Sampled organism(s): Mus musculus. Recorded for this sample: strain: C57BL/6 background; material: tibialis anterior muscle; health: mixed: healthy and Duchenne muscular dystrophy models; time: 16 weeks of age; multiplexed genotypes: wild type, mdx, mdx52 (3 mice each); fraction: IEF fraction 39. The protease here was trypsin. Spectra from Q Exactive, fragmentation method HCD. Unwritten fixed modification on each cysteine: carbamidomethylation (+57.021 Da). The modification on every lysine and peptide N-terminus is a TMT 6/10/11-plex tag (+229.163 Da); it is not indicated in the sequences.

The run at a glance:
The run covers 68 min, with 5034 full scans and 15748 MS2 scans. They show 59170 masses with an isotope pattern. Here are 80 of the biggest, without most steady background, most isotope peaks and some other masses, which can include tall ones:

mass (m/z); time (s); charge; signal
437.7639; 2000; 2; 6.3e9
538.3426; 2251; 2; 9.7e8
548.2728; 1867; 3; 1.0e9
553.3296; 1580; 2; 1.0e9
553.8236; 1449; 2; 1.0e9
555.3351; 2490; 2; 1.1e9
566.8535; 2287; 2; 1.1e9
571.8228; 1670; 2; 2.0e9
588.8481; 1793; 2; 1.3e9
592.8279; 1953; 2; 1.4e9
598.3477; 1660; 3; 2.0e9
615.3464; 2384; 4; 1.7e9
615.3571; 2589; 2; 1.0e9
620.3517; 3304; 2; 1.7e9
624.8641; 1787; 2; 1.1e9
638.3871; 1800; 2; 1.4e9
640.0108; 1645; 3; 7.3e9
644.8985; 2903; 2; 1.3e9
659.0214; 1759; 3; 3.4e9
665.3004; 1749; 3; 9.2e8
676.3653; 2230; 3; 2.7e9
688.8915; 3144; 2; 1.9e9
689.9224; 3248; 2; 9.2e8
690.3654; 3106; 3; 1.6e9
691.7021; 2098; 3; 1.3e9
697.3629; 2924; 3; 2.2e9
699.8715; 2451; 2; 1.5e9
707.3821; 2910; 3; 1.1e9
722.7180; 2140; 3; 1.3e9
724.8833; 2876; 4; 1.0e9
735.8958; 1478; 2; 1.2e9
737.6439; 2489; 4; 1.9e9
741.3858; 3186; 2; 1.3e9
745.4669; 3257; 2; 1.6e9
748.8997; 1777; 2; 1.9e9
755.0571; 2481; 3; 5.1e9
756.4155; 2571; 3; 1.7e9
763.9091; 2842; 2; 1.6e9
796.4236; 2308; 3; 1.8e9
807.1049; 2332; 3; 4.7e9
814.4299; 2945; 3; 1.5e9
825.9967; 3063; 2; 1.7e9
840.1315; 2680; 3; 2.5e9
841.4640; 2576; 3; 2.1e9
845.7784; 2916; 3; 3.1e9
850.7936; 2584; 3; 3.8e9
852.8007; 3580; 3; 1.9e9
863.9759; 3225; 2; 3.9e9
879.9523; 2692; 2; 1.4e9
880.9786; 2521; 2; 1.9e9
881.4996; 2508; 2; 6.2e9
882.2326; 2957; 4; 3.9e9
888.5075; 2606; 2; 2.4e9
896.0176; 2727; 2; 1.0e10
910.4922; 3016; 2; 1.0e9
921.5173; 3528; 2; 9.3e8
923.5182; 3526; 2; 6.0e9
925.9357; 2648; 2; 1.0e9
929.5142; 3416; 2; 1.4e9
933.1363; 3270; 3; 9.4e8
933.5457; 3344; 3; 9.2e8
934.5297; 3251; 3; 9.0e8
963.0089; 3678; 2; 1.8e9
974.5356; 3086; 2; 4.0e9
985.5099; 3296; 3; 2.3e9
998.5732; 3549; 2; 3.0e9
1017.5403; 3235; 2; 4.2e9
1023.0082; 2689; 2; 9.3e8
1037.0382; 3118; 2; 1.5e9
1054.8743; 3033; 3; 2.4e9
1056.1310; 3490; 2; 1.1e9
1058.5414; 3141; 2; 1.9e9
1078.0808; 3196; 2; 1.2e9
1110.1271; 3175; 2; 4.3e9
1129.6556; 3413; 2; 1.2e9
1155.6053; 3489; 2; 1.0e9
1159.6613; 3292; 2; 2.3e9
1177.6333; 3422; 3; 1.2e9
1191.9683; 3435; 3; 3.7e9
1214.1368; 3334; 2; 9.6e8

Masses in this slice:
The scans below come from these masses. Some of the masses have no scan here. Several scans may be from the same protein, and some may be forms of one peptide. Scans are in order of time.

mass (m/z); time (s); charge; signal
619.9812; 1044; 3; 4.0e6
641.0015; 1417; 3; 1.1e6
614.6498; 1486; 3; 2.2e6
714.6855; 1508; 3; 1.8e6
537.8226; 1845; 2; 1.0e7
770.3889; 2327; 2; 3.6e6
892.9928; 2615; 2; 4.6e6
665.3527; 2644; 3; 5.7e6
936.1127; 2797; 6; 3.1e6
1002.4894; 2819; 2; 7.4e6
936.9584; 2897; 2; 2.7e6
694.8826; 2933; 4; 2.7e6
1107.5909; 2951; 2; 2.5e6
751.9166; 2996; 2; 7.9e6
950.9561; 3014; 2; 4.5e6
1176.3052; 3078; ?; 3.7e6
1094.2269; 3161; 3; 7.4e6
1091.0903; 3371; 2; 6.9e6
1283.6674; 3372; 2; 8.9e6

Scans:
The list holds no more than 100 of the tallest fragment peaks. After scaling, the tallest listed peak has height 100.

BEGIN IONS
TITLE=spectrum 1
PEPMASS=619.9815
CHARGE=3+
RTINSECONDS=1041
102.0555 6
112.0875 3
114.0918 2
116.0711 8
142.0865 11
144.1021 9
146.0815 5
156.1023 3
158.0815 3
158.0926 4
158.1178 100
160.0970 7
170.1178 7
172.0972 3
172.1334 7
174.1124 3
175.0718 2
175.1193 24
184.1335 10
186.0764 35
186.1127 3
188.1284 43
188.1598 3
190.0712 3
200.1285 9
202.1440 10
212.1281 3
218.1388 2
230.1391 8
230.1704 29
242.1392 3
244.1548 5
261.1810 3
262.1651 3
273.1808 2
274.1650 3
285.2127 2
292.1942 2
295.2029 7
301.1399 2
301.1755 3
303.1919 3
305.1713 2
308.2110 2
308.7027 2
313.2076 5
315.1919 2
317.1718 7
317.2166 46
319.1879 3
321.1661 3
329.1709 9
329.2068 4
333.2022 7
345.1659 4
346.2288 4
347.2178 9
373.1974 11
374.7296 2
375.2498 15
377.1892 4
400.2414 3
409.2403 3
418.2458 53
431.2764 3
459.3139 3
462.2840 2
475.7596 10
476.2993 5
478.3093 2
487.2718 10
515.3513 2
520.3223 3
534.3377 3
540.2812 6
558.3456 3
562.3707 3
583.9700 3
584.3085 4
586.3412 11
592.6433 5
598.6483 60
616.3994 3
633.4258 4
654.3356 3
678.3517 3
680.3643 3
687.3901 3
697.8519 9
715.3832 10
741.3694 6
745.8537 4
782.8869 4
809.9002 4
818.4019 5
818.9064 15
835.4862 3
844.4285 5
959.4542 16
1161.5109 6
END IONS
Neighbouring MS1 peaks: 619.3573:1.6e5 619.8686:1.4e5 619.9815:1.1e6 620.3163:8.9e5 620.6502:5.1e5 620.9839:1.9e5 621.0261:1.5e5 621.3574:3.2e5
ID: M(+15.99)SSVEEDSDTKR (99%)
From: Scaffold attachment factor B1 (Safb, D3YXK2)
Interpreted peaks: 102.0555 -> imm E, 112.0875 -> imm R-NH3, 158.0926 -> y1-NH3, 175.1193 -> y1, 230.1704 -> tag ion, 308.2110 -> y3-H2O(2+), 308.7027 -> y3-NH3(2+), 317.2166 -> y3(2+), 374.7296 -> y4(2+), 400.2414 -> b2-CH4SO, 409.2403 -> y5-H2O(2+), 418.2458 -> y5(2+), 475.7596 -> y6(2+), 487.2718 -> b3-CH4SO, 515.3513 -> y2-NH3, 540.2812 -> y7(2+), 586.3412 -> b4-CH4SO, 598.6483 -> precursor-CH4SO(3+), 616.3994 -> y3-NH3, 633.4258 -> y3, 654.3356 -> y9(2+), 697.8519 -> y10(2+), 715.3832 -> b5-CH4SO, 741.3694 -> y11(2+), 835.4862 -> y5, 844.4285 -> b6-CH4SO, 959.4542 -> b7-CH4SO, 1161.5109 -> b9-CH4SO

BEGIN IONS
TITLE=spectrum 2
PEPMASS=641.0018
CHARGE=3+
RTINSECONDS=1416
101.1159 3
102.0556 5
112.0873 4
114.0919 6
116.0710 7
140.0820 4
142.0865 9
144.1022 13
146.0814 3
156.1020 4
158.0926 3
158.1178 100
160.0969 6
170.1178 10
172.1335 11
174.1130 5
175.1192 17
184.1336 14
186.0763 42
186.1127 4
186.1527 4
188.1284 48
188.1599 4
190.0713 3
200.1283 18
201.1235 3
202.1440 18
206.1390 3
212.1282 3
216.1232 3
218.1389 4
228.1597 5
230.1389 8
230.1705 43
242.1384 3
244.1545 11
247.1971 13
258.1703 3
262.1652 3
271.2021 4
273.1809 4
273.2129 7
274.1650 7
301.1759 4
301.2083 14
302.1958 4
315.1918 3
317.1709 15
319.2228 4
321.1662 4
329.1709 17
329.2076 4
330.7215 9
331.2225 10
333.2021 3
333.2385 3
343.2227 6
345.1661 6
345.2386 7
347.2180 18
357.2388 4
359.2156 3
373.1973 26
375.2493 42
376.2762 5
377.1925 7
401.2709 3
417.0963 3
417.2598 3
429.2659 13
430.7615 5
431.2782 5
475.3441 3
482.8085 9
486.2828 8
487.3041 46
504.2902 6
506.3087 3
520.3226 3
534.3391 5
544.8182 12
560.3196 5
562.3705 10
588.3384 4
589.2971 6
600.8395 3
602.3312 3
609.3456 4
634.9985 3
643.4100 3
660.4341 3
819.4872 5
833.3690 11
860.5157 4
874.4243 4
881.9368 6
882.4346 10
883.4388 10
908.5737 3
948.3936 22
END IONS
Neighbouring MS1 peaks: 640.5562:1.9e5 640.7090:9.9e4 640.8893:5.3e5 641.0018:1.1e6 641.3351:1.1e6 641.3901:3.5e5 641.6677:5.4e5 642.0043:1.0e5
ID: AQCEDDLAEKQR (99%)
From: Aspartyl/asparaginyl beta-hydroxylase (Asph, Q8BSY0)
Interpreted peaks: 102.0556 -> imm E, 112.0873 -> imm R-NH3, 158.0926 -> y1-NH3, 175.1192 -> y1, 230.1705 -> tag ion, 273.2129 -> a1, 301.2083 -> b1, 330.7215 -> y3(2+), 401.2709 -> a2, 429.2659 -> b2, 430.7615 -> y5(2+), 487.3041 -> y6(2+), 544.8182 -> y7(2+), 589.2971 -> b3, 602.3312 -> y8(2+), 634.9985 -> precursor-H2O(3+), 643.4100 -> y3-NH3, 660.4341 -> y3, 833.3690 -> b5, 860.5157 -> y5, 948.3936 -> b6

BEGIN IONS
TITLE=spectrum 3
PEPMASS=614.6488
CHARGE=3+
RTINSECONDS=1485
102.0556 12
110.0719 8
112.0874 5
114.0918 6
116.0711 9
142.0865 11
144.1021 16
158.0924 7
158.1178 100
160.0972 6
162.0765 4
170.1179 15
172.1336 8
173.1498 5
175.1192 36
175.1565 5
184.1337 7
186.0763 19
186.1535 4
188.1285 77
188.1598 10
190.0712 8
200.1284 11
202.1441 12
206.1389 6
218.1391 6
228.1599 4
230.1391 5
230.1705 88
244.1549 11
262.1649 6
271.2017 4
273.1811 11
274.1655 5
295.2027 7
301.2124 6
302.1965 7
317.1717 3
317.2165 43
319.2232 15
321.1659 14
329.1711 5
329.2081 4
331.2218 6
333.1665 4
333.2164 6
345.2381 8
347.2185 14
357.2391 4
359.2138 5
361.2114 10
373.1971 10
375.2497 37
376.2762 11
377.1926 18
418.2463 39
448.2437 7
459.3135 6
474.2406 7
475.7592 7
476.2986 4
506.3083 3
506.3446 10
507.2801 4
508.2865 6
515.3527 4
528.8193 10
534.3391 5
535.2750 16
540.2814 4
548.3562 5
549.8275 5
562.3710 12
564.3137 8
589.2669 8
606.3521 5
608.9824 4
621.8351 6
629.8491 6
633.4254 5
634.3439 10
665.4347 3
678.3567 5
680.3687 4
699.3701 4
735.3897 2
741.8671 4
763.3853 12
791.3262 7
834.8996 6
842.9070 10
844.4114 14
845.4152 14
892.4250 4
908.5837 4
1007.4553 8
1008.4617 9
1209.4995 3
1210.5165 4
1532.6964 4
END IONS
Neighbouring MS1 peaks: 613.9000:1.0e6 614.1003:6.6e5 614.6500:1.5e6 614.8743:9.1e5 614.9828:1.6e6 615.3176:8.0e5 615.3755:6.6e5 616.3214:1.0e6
Against scan 1, the neutral mass is about 16.00 Da lighter. Recurring here: that scan's y1, y3, y3(2+), y5(2+), y6(2+) and y7(2+).
ID: MSSVEEDSDTKR (99%)
From: Scaffold attachment factor B1 (Safb, D3YXK2)
Interpreted peaks: 102.0556 -> imm E, 112.0874 -> imm R-NH3, 158.0924 -> y1-NH3, 175.1192 -> y1, 230.1705 -> tag ion, 317.2165 -> y3(2+), 333.2164 -> a1, 361.2114 -> b1, 418.2463 -> y5(2+), 448.2437 -> b2, 475.7592 -> y6(2+), 507.2801 -> a3, 515.3527 -> y2-NH3, 535.2750 -> b3, 540.2814 -> y7(2+), 606.3521 -> a4, 633.4254 -> y3, 634.3439 -> b4, 735.3897 -> a5, 763.3853 -> b5, 892.4250 -> b6, 1007.4553 -> b7, 1008.4617 -> b7 13C

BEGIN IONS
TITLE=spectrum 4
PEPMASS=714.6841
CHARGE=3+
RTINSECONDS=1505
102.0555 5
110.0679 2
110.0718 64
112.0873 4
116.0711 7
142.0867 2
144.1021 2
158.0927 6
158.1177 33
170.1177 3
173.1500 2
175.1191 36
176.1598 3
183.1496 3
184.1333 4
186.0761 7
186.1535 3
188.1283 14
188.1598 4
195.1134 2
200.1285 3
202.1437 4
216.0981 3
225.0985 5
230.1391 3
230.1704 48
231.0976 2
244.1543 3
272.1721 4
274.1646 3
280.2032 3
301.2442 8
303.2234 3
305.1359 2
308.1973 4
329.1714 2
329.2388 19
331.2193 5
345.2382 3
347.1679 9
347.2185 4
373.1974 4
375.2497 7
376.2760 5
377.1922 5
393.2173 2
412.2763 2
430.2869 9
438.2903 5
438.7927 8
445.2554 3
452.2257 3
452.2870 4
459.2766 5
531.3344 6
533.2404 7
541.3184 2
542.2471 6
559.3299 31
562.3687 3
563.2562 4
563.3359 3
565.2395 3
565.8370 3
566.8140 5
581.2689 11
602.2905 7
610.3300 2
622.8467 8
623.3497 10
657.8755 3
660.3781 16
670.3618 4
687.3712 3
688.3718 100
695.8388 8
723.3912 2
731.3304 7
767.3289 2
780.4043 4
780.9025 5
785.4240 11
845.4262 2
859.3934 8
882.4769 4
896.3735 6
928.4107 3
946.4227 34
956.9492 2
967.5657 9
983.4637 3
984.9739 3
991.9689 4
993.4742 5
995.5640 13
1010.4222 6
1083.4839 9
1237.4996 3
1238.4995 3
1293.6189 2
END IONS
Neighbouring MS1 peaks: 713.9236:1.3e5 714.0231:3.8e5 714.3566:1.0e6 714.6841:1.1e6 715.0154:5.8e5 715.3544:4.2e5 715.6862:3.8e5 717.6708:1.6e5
ID: VTEEPPIHSQEQTM(+15.99)DR (99%)
From: Diphthine methyltransferase (Dph7, Q9CYU6)
Interpreted peaks: 102.0555 -> imm E, 110.0718 -> imm H, 112.0873 -> imm R-NH3, 158.0927 -> y1-NH3, 175.1191 -> y1, 195.1134 -> internal-PP, 216.0981 -> internal-SQ, 225.0985 -> internal-HS, 230.1704 -> tag ion, 231.0976 -> internal-TE, 301.2442 -> a1, 308.1973 -> internal-PPI, 329.2388 -> b1, 412.2763 -> b2-H2O, 430.2869 -> b2, 445.2554 -> internal-PPIH, 531.3344 -> a3, 541.3184 -> b3-H2O, 559.3299 -> b3, 565.2395 -> y9-H2O(2+), 566.8140 -> b8(2+), 602.2905 -> y5-CH4SO, 610.3300 -> b9(2+), 660.3781 -> a4, 670.3618 -> b4-H2O, 688.3718 -> b4, 731.3304 -> y6-CH4SO, 785.4240 -> b5, 859.3934 -> y7-CH4SO, 882.4769 -> b6, 946.4227 -> y8-CH4SO, 967.5657 -> a7, 995.5640 -> b7, 1010.4222 -> y8, 1083.4839 -> y9-CH4SO, 1293.6189 -> y11-CH4SO

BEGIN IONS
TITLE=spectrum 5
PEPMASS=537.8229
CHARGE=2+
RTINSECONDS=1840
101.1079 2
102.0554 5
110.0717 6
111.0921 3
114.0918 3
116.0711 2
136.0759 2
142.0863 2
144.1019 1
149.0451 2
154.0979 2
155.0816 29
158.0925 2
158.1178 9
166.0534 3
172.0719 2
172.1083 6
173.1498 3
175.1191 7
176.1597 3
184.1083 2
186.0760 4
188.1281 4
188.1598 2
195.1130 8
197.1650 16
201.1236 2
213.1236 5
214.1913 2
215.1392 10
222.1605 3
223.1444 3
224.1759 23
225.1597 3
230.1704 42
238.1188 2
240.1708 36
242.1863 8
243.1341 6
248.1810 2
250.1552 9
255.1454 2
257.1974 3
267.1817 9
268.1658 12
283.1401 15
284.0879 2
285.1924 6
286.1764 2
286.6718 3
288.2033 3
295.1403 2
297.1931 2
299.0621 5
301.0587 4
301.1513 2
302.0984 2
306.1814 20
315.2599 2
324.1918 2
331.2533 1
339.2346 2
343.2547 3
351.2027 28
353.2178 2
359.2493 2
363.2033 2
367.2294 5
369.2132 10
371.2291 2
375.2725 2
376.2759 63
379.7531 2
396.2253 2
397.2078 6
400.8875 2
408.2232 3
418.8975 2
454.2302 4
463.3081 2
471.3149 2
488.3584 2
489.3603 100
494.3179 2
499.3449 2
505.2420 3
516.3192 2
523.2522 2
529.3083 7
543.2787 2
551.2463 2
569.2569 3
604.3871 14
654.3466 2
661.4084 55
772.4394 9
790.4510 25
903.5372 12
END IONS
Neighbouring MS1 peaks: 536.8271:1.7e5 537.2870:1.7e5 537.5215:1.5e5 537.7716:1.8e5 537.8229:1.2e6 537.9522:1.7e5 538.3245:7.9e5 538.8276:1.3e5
ID: no confident match

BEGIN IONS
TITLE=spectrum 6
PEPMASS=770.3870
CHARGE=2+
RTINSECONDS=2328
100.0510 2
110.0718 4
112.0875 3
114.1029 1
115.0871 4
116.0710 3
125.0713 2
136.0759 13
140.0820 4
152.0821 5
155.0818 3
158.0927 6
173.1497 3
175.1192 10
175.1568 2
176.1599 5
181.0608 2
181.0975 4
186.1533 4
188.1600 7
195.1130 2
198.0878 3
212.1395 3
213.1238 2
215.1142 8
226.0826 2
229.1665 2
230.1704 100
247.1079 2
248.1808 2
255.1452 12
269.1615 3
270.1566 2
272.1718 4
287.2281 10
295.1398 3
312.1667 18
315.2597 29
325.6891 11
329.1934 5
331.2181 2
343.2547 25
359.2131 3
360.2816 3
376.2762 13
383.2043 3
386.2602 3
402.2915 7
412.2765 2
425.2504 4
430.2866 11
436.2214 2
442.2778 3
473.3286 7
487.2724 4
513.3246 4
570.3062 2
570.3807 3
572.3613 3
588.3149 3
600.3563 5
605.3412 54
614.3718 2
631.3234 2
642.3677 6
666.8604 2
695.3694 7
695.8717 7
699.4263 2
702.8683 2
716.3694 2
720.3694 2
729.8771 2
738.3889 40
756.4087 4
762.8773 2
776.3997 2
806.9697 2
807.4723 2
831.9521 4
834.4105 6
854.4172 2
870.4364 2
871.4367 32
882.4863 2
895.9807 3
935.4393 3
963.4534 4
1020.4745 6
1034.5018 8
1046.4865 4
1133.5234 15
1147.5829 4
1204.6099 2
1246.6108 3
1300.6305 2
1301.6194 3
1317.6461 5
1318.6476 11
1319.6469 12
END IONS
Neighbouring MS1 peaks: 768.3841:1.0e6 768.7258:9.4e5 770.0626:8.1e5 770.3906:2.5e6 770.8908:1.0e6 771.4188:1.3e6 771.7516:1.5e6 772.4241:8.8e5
ID: ISM(+15.99)ENDYLGPR (99%)
From: Junction-mediating and -regulatory protein (Jmy, Q9QXM1)
Interpreted peaks: 112.0875 -> imm R-NH3, 136.0759 -> imm Y, 158.0927 -> y1-NH3, 175.1192 -> y1, 230.1704 -> tag ion, 255.1452 -> y2-NH3, 272.1718 -> y2, 312.1667 -> y3-NH3, 315.2597 -> a1, 329.1934 -> y3, 343.2547 -> b1, 402.2915 -> a2, 412.2765 -> b2-H2O, 425.2504 -> y4-NH3, 430.2866 -> b2, 442.2778 -> y4, 513.3246 -> b3-CH4SO, 588.3149 -> y5-NH3, 605.3412 -> y5, 642.3677 -> b4-CH4SO, 720.3694 -> y6, 738.3889 -> precursor-CH4SO(2+), 756.4087 -> b5-CH4SO, 834.4105 -> y7, 871.4367 -> b6-CH4SO, 935.4393 -> b6, 963.4534 -> y8, 1034.5018 -> b7-CH4SO, 1046.4865 -> y9-CH4SO, 1133.5234 -> y10-CH4SO, 1147.5829 -> b8-CH4SO, 1204.6099 -> b9-CH4SO

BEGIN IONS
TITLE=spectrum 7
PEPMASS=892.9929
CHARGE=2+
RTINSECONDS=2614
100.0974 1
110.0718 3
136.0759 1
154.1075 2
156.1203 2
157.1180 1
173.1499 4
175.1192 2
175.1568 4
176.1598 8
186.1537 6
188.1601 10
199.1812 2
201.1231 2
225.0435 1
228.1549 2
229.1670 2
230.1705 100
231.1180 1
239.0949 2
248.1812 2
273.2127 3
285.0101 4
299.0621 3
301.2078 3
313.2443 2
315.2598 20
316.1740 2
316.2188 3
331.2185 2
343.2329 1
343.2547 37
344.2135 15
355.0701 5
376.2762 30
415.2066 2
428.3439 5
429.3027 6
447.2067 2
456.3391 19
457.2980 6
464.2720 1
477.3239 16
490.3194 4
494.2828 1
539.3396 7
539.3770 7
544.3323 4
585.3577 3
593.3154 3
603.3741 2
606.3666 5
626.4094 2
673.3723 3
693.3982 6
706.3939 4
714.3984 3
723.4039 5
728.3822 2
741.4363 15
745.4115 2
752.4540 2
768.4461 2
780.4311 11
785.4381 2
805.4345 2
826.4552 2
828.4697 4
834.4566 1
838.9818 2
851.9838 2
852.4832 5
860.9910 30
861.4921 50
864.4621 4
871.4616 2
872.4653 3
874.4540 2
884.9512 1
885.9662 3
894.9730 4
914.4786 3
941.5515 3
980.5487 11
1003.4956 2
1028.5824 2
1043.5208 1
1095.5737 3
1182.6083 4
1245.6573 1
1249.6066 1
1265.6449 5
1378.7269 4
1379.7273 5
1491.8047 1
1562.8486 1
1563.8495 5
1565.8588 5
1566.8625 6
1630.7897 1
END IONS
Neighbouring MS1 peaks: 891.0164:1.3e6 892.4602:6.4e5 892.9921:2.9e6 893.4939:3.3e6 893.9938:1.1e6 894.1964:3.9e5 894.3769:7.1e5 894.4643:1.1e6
ID: LLM(+15.99)SDSISSETK (99%)
From: AP-4 complex subunit epsilon-1 (Ap4e1, Q80V94)
Interpreted peaks: 230.1705 -> tag ion, 315.2598 -> a1, 343.2547 -> b1, 376.2762 -> y1, 428.3439 -> a2, 456.3391 -> b2, 477.3239 -> y2, 539.3770 -> b3-CH4SO, 585.3577 -> b3-H2O, 603.3741 -> b3, 606.3666 -> y3, 626.4094 -> b4-CH4SO, 693.3982 -> y4, 741.4363 -> b5-CH4SO, 780.4311 -> y5, 805.4345 -> b5, 828.4697 -> b6-CH4SO, 860.9910 -> precursor-CH4SO(2+), 861.4921 -> precursor-CH4SO(2+) 13C, 874.4540 -> b6-H2O, 941.5515 -> b7-CH4SO, 980.5487 -> y7, 1028.5824 -> b8-CH4SO, 1095.5737 -> y8, 1182.6083 -> y9, 1265.6449 -> y10-CH4SO, 1378.7269 -> y11-CH4SO, 1379.7273 -> y11-CH4SO 13C

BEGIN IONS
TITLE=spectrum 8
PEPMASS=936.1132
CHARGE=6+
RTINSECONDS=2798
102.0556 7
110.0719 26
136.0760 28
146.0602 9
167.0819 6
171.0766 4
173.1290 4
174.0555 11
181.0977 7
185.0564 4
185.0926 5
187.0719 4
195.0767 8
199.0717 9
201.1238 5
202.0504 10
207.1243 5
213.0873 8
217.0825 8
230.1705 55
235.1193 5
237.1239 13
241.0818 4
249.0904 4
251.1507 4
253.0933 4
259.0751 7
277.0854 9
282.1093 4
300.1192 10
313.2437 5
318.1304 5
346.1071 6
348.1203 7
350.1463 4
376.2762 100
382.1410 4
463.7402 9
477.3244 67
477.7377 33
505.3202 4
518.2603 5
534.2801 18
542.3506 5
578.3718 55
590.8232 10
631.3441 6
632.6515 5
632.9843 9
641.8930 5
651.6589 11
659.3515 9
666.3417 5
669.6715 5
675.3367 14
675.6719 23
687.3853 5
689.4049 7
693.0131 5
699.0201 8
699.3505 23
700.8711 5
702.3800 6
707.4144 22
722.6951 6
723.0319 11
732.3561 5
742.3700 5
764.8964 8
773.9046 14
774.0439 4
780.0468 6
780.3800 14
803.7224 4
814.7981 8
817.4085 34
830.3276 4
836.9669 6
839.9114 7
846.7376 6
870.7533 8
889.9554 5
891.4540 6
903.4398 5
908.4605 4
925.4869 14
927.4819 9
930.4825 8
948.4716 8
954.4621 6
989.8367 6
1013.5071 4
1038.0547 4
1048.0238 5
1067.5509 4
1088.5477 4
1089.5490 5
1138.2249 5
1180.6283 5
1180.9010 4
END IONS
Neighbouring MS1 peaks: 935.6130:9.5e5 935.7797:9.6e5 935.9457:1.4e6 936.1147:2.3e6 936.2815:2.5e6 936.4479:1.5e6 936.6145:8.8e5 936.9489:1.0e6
ID: not identified

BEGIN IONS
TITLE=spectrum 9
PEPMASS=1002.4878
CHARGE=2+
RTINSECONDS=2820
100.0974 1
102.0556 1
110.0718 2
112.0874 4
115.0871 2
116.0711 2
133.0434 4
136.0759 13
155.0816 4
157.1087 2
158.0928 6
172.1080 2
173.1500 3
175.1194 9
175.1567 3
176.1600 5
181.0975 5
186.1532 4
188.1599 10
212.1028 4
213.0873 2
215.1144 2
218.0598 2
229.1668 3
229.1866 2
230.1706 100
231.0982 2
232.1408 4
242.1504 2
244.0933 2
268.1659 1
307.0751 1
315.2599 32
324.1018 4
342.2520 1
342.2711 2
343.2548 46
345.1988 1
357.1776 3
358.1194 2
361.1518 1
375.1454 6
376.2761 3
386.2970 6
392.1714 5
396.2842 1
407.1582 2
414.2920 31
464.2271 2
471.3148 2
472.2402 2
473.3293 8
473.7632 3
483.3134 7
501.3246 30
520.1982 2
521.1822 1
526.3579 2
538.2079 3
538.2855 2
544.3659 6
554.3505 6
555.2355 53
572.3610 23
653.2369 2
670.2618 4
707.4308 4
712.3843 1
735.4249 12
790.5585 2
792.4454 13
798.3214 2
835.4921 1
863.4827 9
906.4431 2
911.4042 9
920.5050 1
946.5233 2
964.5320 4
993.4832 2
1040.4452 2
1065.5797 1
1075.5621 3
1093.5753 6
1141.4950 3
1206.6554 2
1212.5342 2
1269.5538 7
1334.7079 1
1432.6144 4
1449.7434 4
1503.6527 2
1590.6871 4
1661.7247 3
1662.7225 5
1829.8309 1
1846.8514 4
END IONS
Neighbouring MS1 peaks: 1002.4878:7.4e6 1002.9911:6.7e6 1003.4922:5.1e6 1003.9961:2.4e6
ID: LASAYGATELQDYCGR (99%)
From: Galectin-3-binding protein (Lgals3bp, Q07797)
Interpreted peaks: 102.0556 -> imm E, 112.0874 -> imm R-NH3, 133.0434 -> imm C(cam), 136.0759 -> imm Y, 157.1087 -> y1-H2O, 158.0928 -> y1-NH3, 175.1194 -> y1, 213.0873 -> internal-TE-H2O, 215.1144 -> y2-NH3, 218.0598 -> internal-CG, 230.1706 -> tag ion, 231.0982 -> internal-TE, 232.1408 -> y2, 242.1504 -> internal-LQ, 244.0933 -> internal-QD, 315.2599 -> a1, 324.1018 -> internal-YC, 343.2548 -> b1, 357.1776 -> internal-LQD, 375.1454 -> y3-NH3, 386.2970 -> a2, 392.1714 -> y3, 396.2842 -> b2-H2O, 407.1582 -> internal-QDY, 414.2920 -> b2, 472.2402 -> internal-TELQ, 473.3293 -> a3, 483.3134 -> b3-H2O, 501.3246 -> b3, 538.2079 -> y4-NH3, 544.3659 -> a4, 554.3505 -> b4-H2O, 555.2355 -> y4, 572.3610 -> b4, 653.2369 -> y5-NH3, 670.2618 -> y5, 707.4308 -> a5, 735.4249 -> b5, 792.4454 -> b6, 798.3214 -> y6, 835.4921 -> a7, 863.4827 -> b7, 911.4042 -> y7, 946.5233 -> b8-H2O, 964.5320 -> b8, 993.4832 -> precursor-H2O(2+), 1040.4452 -> y8, 1065.5797 -> a9, 1075.5621 -> b9-H2O, 1093.5753 -> b9, 1141.4950 -> y9, 1206.6554 -> b10, 1212.5342 -> y10, 1269.5538 -> y11, 1334.7079 -> b11, 1432.6144 -> y12, 1449.7434 -> b12, 1503.6527 -> y13, 1590.6871 -> y14, 1661.7247 -> y15, 1662.7225 -> y15 13C

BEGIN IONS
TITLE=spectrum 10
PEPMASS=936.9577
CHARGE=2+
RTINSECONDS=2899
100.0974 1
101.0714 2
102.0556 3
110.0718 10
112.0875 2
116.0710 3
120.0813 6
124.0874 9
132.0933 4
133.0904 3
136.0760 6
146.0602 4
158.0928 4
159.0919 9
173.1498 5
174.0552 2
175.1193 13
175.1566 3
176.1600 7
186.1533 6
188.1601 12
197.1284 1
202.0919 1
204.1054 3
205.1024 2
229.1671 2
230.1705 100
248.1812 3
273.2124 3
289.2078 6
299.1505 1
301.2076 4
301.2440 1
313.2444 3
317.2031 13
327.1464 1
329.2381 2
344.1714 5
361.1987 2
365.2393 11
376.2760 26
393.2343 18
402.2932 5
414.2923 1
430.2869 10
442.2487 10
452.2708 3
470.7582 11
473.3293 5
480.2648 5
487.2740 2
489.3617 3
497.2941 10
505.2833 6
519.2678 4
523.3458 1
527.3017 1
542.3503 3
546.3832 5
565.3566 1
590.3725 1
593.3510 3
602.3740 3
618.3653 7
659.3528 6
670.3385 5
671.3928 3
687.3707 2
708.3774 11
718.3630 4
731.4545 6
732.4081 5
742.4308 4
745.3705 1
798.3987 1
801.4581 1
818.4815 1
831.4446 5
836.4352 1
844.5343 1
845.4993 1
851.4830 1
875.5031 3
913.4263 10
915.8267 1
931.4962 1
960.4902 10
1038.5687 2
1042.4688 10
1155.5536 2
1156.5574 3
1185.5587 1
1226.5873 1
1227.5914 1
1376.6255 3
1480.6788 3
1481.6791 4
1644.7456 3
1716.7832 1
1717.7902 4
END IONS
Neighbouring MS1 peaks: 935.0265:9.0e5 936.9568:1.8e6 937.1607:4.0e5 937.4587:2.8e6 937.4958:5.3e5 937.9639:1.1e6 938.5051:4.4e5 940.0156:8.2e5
ID: YSW(+3.99)QDEIAQGTWR (90%)
From: Synemin (Synm, Q70IV5)
Interpreted peaks: 101.0714 -> imm Q, 102.0556 -> imm E, 112.0875 -> imm R-NH3, 136.0760 -> imm Y, 158.0928 -> y1-NH3, 159.0919 -> imm W, 175.1193 -> y1, 230.1705 -> tag ion, 344.1714 -> y2-NH3, 361.1987 -> y2, 365.2393 -> a1, 393.2343 -> b1, 452.2708 -> a2, 480.2648 -> b2, 519.2678 -> y4, 670.3385 -> b3, 718.3630 -> y6, 798.3987 -> b4, 831.4446 -> y7, 913.4263 -> b5, 960.4902 -> y8, 1042.4688 -> b6, 1155.5536 -> b7, 1156.5574 -> b7 13C, 1185.5587 -> y10-H2O, 1226.5873 -> b8, 1227.5914 -> b8 13C, 1376.6255 -> y11-NH3, 1480.6788 -> y12, 1481.6791 -> y12 13C

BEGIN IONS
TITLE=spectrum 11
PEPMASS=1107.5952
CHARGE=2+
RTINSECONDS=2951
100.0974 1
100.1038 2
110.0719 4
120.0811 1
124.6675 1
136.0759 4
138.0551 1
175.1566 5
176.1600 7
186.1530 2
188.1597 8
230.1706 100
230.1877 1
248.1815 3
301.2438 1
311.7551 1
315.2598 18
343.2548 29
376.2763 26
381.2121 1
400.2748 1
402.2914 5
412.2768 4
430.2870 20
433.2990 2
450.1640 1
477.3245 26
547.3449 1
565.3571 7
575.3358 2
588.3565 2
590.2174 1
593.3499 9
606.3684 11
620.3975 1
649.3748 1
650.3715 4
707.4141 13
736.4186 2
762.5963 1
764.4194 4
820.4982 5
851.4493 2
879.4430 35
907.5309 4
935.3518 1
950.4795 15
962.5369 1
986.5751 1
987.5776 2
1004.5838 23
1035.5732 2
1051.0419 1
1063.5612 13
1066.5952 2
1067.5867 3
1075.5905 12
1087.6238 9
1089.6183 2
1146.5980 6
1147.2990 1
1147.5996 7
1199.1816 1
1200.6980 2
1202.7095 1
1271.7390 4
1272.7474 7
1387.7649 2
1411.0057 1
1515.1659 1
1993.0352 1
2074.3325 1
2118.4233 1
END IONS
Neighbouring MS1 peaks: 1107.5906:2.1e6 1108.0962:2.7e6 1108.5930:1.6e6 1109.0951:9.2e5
ID: ISYGNDALM(+15.99)PSLTETK (99%)
From: Amyloid-beta precursor protein (App, P12023)
Interpreted peaks: 136.0759 -> imm Y, 230.1706 -> tag ion, 315.2598 -> a1, 343.2548 -> b1, 376.2763 -> y1, 402.2914 -> a2, 412.2768 -> b2-H2O, 430.2870 -> b2, 450.1640 -> internal-YGND, 477.3245 -> y2, 565.3571 -> a3, 575.3358 -> b3-H2O, 588.3565 -> y3-H2O, 593.3499 -> b3, 606.3684 -> y3, 650.3715 -> b4, 707.4141 -> y4, 736.4186 -> a5, 764.4194 -> b5, 820.4982 -> y5, 851.4493 -> a6, 879.4430 -> b6, 907.5309 -> y6, 950.4795 -> b7, 986.5751 -> y7-H2O, 1004.5838 -> y7, 1035.5732 -> a8, 1063.5612 -> b8, 1075.5905 -> precursor-CH4SO(2+), 1087.6238 -> y8-CH4SO, 1146.5980 -> b9-CH4SO, 1147.5996 -> b9-CH4SO 13C, 1200.6980 -> y9-CH4SO, 1271.7390 -> y10-CH4SO, 1272.7474 -> y10-CH4SO 13C

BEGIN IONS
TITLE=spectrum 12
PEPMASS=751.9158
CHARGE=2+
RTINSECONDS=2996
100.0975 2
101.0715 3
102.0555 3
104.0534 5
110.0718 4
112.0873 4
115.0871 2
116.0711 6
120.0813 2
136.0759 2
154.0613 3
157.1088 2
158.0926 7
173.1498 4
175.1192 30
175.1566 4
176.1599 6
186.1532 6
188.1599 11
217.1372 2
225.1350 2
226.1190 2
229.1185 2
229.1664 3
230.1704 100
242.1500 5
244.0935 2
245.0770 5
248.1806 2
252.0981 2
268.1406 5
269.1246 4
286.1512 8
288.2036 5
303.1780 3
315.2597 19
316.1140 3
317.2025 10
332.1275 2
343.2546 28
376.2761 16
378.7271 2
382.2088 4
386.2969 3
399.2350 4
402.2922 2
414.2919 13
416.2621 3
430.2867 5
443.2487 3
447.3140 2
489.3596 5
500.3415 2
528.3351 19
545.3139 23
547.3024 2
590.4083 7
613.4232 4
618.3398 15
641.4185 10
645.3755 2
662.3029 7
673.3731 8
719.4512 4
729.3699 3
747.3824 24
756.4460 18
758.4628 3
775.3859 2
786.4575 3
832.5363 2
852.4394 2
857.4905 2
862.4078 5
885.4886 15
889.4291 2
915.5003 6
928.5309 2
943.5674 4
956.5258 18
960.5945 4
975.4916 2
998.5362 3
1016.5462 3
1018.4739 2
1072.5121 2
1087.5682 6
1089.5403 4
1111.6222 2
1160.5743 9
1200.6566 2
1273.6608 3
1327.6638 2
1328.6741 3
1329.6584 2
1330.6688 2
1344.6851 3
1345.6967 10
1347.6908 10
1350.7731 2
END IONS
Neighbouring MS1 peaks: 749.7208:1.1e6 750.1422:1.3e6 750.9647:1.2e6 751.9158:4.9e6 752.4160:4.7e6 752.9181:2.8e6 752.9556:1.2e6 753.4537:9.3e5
ID: LANIDEAMLQR (99%)
From: Arginine--tRNA ligase, cytoplasmic (Rars1, Q9D0I9)
Interpreted peaks: 101.0715 -> imm Q, 102.0555 -> imm E, 104.0534 -> imm M, 112.0873 -> imm R-NH3, 157.1088 -> y1-H2O, 158.0926 -> y1-NH3, 175.1192 -> y1, 229.1185 -> internal-ID, 230.1704 -> tag ion, 242.1500 -> internal-LQ, 245.0770 -> internal-DE, 286.1512 -> y2-NH3, 303.1780 -> y2, 315.2597 -> a1, 316.1140 -> internal-DEA, 332.1275 -> internal-EAM, 343.2546 -> b1, 386.2969 -> a2, 399.2350 -> y3-NH3, 414.2919 -> b2, 416.2621 -> y3, 500.3415 -> a3, 528.3351 -> b3, 547.3024 -> y4, 613.4232 -> a4, 618.3398 -> y5, 641.4185 -> b4, 729.3699 -> y6-H2O, 747.3824 -> y6, 756.4460 -> b5, 857.4905 -> a6, 862.4078 -> y7, 885.4886 -> b6, 928.5309 -> a7, 956.5258 -> b7, 975.4916 -> y8, 1072.5121 -> y9-NH3, 1087.5682 -> b8, 1089.5403 -> y9, 1160.5743 -> y10, 1200.6566 -> b9

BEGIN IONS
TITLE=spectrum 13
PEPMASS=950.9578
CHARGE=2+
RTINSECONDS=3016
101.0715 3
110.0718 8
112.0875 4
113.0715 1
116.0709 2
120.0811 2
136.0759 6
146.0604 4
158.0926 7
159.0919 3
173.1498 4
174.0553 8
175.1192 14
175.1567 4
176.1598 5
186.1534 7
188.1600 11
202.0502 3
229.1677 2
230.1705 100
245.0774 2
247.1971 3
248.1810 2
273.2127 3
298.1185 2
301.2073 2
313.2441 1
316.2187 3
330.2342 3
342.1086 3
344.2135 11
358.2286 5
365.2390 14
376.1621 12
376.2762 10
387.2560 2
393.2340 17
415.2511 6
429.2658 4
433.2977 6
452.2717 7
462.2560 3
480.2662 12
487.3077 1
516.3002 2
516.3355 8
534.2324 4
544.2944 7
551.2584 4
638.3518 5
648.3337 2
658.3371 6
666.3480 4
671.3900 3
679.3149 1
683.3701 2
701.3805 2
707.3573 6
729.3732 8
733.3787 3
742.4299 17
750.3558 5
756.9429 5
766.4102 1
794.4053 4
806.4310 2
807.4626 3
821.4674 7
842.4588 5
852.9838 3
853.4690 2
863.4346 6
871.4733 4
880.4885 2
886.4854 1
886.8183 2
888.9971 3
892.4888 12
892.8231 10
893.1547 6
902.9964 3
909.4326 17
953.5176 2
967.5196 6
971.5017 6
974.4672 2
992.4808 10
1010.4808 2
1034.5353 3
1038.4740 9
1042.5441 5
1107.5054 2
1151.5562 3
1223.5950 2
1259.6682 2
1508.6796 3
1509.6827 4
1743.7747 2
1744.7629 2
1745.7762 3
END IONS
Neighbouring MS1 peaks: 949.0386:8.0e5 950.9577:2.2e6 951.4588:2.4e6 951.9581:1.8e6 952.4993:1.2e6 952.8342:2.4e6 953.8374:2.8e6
Relative to scan 10, the neutral mass is about 28.00 Da heavier. The peaks in common include scan 10's b1, b2 and y1. Shifted by that mass: that scan's y12 to 1508.6796.
ID: YSWQDEIAQGTW(+31.99)R (90%)
From: Synemin (Synm, Q70IV5)
Interpreted peaks: 101.0715 -> imm Q, 112.0875 -> imm R-NH3, 136.0759 -> imm Y, 158.0926 -> y1-NH3, 159.0919 -> imm W, 175.1192 -> y1, 230.1705 -> tag ion, 365.2390 -> a1, 376.1621 -> y2-NH3, 393.2340 -> b1, 452.2717 -> a2, 462.2560 -> b2-H2O, 480.2662 -> b2, 534.2324 -> y4-NH3, 551.2584 -> y4, 638.3518 -> a3, 648.3337 -> b3-H2O, 666.3480 -> b3, 679.3149 -> y5, 750.3558 -> y6, 766.4102 -> a4, 794.4053 -> b4, 863.4346 -> y7, 909.4326 -> b5, 974.4672 -> y8-H2O, 992.4808 -> y8, 1010.4808 -> a6, 1038.4740 -> b6, 1107.5054 -> y9, 1151.5562 -> b7, 1508.6796 -> y12, 1509.6827 -> y12 13C

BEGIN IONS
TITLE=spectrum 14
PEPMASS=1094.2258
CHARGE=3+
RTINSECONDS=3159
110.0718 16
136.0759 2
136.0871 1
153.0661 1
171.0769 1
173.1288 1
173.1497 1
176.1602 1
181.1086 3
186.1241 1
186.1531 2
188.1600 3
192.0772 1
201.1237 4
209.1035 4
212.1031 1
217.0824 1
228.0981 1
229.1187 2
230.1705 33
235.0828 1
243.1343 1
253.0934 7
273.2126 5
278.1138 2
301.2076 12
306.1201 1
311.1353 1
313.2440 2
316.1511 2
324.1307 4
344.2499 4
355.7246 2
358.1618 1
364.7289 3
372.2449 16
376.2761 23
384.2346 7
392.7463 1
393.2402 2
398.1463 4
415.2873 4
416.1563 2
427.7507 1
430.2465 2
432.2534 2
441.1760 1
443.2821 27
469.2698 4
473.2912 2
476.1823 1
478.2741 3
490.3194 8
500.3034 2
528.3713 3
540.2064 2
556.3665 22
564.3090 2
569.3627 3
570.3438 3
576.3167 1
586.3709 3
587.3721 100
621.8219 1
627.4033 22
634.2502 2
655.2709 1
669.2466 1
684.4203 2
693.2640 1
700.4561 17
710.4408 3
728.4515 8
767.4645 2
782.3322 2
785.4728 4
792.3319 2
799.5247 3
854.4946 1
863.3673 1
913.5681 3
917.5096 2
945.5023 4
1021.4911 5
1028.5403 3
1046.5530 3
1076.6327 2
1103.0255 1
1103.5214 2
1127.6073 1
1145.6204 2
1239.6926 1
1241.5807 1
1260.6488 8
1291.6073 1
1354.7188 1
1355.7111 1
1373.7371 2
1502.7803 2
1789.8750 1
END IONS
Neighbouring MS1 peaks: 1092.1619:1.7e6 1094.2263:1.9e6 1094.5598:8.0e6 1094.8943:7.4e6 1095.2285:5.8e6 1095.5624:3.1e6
ID: AAALATGCTVDIESEAHDYYNVIPNK (99%)
From: Xaa-Arg dipeptidase (Pm20d2, A3KG59)
Interpreted peaks: 110.0718 -> imm H, 136.0759 -> imm Y, 173.1288 -> internal-TV-CO, 181.1086 -> internal-AH-CO, 201.1237 -> internal-TV, 209.1035 -> internal-AH, 212.1031 -> internal-PN, 217.0824 -> internal-ES, 229.1187 -> internal-DI, 230.1705 -> tag ion, 243.1343 -> internal-IE, 253.0934 -> internal-HD, 273.2126 -> a1, 278.1138 -> internal-YN, 301.2076 -> b1, 316.1511 -> internal-TVD, 324.1307 -> internal-AHD, 344.2499 -> a2, 358.1618 -> internal-DIE, 372.2449 -> b2, 376.2761 -> y1, 415.2873 -> a3, 416.1563 -> internal-HDY, 441.1760 -> internal-YYN, 443.2821 -> b3, 473.2912 -> y2-NH3, 476.1823 -> internal-CTVD, 490.3194 -> y2, 528.3713 -> a4, 556.3665 -> b4, 569.3627 -> y3-H2O, 570.3438 -> y3-NH3, 587.3721 -> y3, 627.4033 -> b5, 700.4561 -> y4, 710.4408 -> b6-H2O, 728.4515 -> b6, 767.4645 -> b7-H2O, 785.4728 -> b7, 799.5247 -> y5, 913.5681 -> y6, 917.5096 -> a8, 945.5023 -> b8, 1021.4911 -> b18(2+), 1028.5403 -> b9-H2O, 1046.5530 -> b9, 1076.6327 -> y7, 1103.0255 -> b19(2+), 1103.5214 -> b19(2+) 13C, 1127.6073 -> b10-H2O, 1145.6204 -> b10, 1239.6926 -> y8, 1241.5807 -> b21(2+), 1260.6488 -> b11, 1354.7188 -> y9, 1355.7111 -> b12-H2O, 1373.7371 -> b12, 1502.7803 -> b13, 1789.8750 -> b16

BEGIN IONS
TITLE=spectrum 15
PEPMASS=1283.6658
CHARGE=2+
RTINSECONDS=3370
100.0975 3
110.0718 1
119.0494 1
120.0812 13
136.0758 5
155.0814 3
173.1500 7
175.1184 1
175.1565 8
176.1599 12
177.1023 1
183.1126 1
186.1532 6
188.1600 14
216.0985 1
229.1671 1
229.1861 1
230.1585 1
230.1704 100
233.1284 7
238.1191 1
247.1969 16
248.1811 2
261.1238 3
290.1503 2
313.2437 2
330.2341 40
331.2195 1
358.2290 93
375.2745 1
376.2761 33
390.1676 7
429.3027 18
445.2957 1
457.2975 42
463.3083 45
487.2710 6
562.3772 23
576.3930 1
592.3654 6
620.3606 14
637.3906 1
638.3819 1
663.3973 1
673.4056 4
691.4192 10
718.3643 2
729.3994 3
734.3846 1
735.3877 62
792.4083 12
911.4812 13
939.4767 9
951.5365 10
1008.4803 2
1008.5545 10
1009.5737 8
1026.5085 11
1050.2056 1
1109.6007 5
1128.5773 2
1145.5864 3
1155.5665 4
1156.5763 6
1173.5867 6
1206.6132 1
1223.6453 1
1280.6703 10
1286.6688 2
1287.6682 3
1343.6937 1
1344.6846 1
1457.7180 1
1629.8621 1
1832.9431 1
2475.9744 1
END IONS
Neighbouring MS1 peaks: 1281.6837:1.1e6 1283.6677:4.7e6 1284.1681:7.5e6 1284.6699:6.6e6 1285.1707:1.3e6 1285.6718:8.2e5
ID: QVYDGFSFIGNTGPYEVSK (99%)
From: Translin-associated protein X (Tsnax, Q9QZE7)
Interpreted peaks: 120.0812 -> imm F, 136.0758 -> imm Y, 155.0814 -> internal-GP, 216.0985 -> internal-NT, 230.1704 -> tag ion, 233.1284 -> internal-PY-CO, 261.1238 -> internal-PY, 330.2341 -> a1, 358.2290 -> b1, 376.2761 -> y1, 390.1676 -> internal-PYE, 429.3027 -> a2, 445.2957 -> y2-H2O, 457.2975 -> b2, 463.3083 -> y2, 562.3772 -> y3, 592.3654 -> a3, 620.3606 -> b3, 673.4056 -> y4-H2O, 691.4192 -> y4, 718.3643 -> b4-NH3, 735.3877 -> b4, 792.4083 -> b5, 911.4812 -> a6, 939.4767 -> b6, 951.5365 -> y6, 1008.5545 -> y7, 1026.5085 -> b7, 1109.6007 -> y8, 1145.5864 -> a8, 1155.5665 -> b8-H2O, 1173.5867 -> b8, 1206.6132 -> y9-NH3, 1223.6453 -> y9, 1280.6703 -> y10, 1286.6688 -> b9, 1343.6937 -> b10, 1457.7180 -> b11

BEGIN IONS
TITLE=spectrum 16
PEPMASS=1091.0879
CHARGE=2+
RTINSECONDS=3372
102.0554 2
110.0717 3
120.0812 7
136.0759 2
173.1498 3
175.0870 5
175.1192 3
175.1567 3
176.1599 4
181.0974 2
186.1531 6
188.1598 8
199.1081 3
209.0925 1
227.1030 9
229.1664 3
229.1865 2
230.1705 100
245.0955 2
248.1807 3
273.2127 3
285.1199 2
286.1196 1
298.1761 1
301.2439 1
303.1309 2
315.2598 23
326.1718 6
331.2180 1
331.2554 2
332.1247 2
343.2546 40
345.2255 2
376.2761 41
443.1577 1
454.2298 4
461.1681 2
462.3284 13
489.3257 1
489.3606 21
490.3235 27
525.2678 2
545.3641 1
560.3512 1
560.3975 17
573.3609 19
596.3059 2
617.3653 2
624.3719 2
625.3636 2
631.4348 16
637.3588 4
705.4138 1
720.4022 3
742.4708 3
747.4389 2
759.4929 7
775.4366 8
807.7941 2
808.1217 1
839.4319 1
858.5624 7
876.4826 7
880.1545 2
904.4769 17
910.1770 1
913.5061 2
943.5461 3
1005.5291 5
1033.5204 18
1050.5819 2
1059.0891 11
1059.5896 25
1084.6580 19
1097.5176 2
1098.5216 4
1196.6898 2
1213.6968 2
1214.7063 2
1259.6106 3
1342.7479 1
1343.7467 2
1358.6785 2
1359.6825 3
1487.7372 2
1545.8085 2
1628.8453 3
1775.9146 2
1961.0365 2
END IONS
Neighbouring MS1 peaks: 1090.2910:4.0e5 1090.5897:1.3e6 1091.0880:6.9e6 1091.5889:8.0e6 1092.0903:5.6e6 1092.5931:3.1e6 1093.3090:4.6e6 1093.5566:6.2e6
ID: LFM(+15.99)W(+15.99)EEPEVQAALK (90%)
From: C->U-editing enzyme APOBEC-2 (Apobec2, Q9WV35)
Interpreted peaks: 102.0554 -> imm E, 120.0812 -> imm F, 199.1081 -> internal-EP-CO, 209.0925 -> internal-EP-H2O, 227.1030 -> internal-EP, 230.1705 -> tag ion, 315.2598 -> a1, 326.1718 -> internal-PEV, 332.1247 -> internal-W(+15.99)E, 343.2546 -> b1, 376.2761 -> y1, 443.1577 -> internal-W(+15.99)EE-H2O, 454.2298 -> internal-PEVQ, 461.1681 -> internal-W(+15.99)EE, 462.3284 -> a2, 489.3606 -> y2, 490.3235 -> b2, 525.2678 -> internal-PEVQA, 560.3975 -> y3, 573.3609 -> b3-CH4SO, 596.3059 -> internal-PEVQAA, 631.4348 -> y4, 637.3588 -> b3, 742.4708 -> y5-NH3, 759.4929 -> y5, 775.4366 -> b4-CH4SO, 839.4319 -> b4, 858.5624 -> y6, 904.4769 -> b5-CH4SO, 1033.5204 -> b6-CH4SO, 1059.0891 -> precursor-CH4SO(2+), 1059.5896 -> precursor-CH4SO(2+) 13C, 1084.6580 -> y8, 1097.5176 -> b6, 1213.6968 -> y9, 1214.7063 -> y9 13C, 1259.6106 -> b8-CH4SO, 1342.7479 -> y10, 1358.6785 -> b9-CH4SO, 1359.6825 -> b9-CH4SO 13C

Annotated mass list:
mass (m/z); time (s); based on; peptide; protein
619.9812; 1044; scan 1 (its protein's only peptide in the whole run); M(+15.99)SSVEEDSDTKR; Safb (rests on one peptide)
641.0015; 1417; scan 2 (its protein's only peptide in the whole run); AQCEDDLAEKQR; Asph (rests on one peptide)
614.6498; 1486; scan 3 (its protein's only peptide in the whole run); MSSVEEDSDTKR; Safb (rests on one peptide)
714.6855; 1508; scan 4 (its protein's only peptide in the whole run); VTEEPPIHSQEQTM(+15.99)DR; Dph7 (rests on one peptide)
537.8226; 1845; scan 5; not assigned; -
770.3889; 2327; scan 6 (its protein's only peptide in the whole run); ISM(+15.99)ENDYLGPR; Jmy (rests on one peptide)
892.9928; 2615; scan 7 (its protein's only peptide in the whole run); LLM(+15.99)SDSISSETK; Ap4e1 (rests on one peptide)
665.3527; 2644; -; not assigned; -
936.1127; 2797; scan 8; not assigned; -
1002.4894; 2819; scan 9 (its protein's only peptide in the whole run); LASAYGATELQDYCGR; Lgals3bp (rests on one peptide)
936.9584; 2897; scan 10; YSW(+3.99)QDEIAQGTWR; Synm
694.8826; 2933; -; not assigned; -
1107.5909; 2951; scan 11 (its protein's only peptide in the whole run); ISYGNDALM(+15.99)PSLTETK; App (rests on one peptide)
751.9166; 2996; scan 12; LANIDEAMLQR; Rars1
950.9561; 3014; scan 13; YSWQDEIAQGTW(+31.99)R; Synm
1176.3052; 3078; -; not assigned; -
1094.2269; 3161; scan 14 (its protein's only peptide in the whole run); AAALATGCTVDIESEAHDYYNVIPNK; Pm20d2 (rests on one peptide)
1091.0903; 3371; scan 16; LFM(+15.99)W(+15.99)EEPEVQAALK; Apobec2
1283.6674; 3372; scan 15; QVYDGFSFIGNTGPYEVSK; Tsnax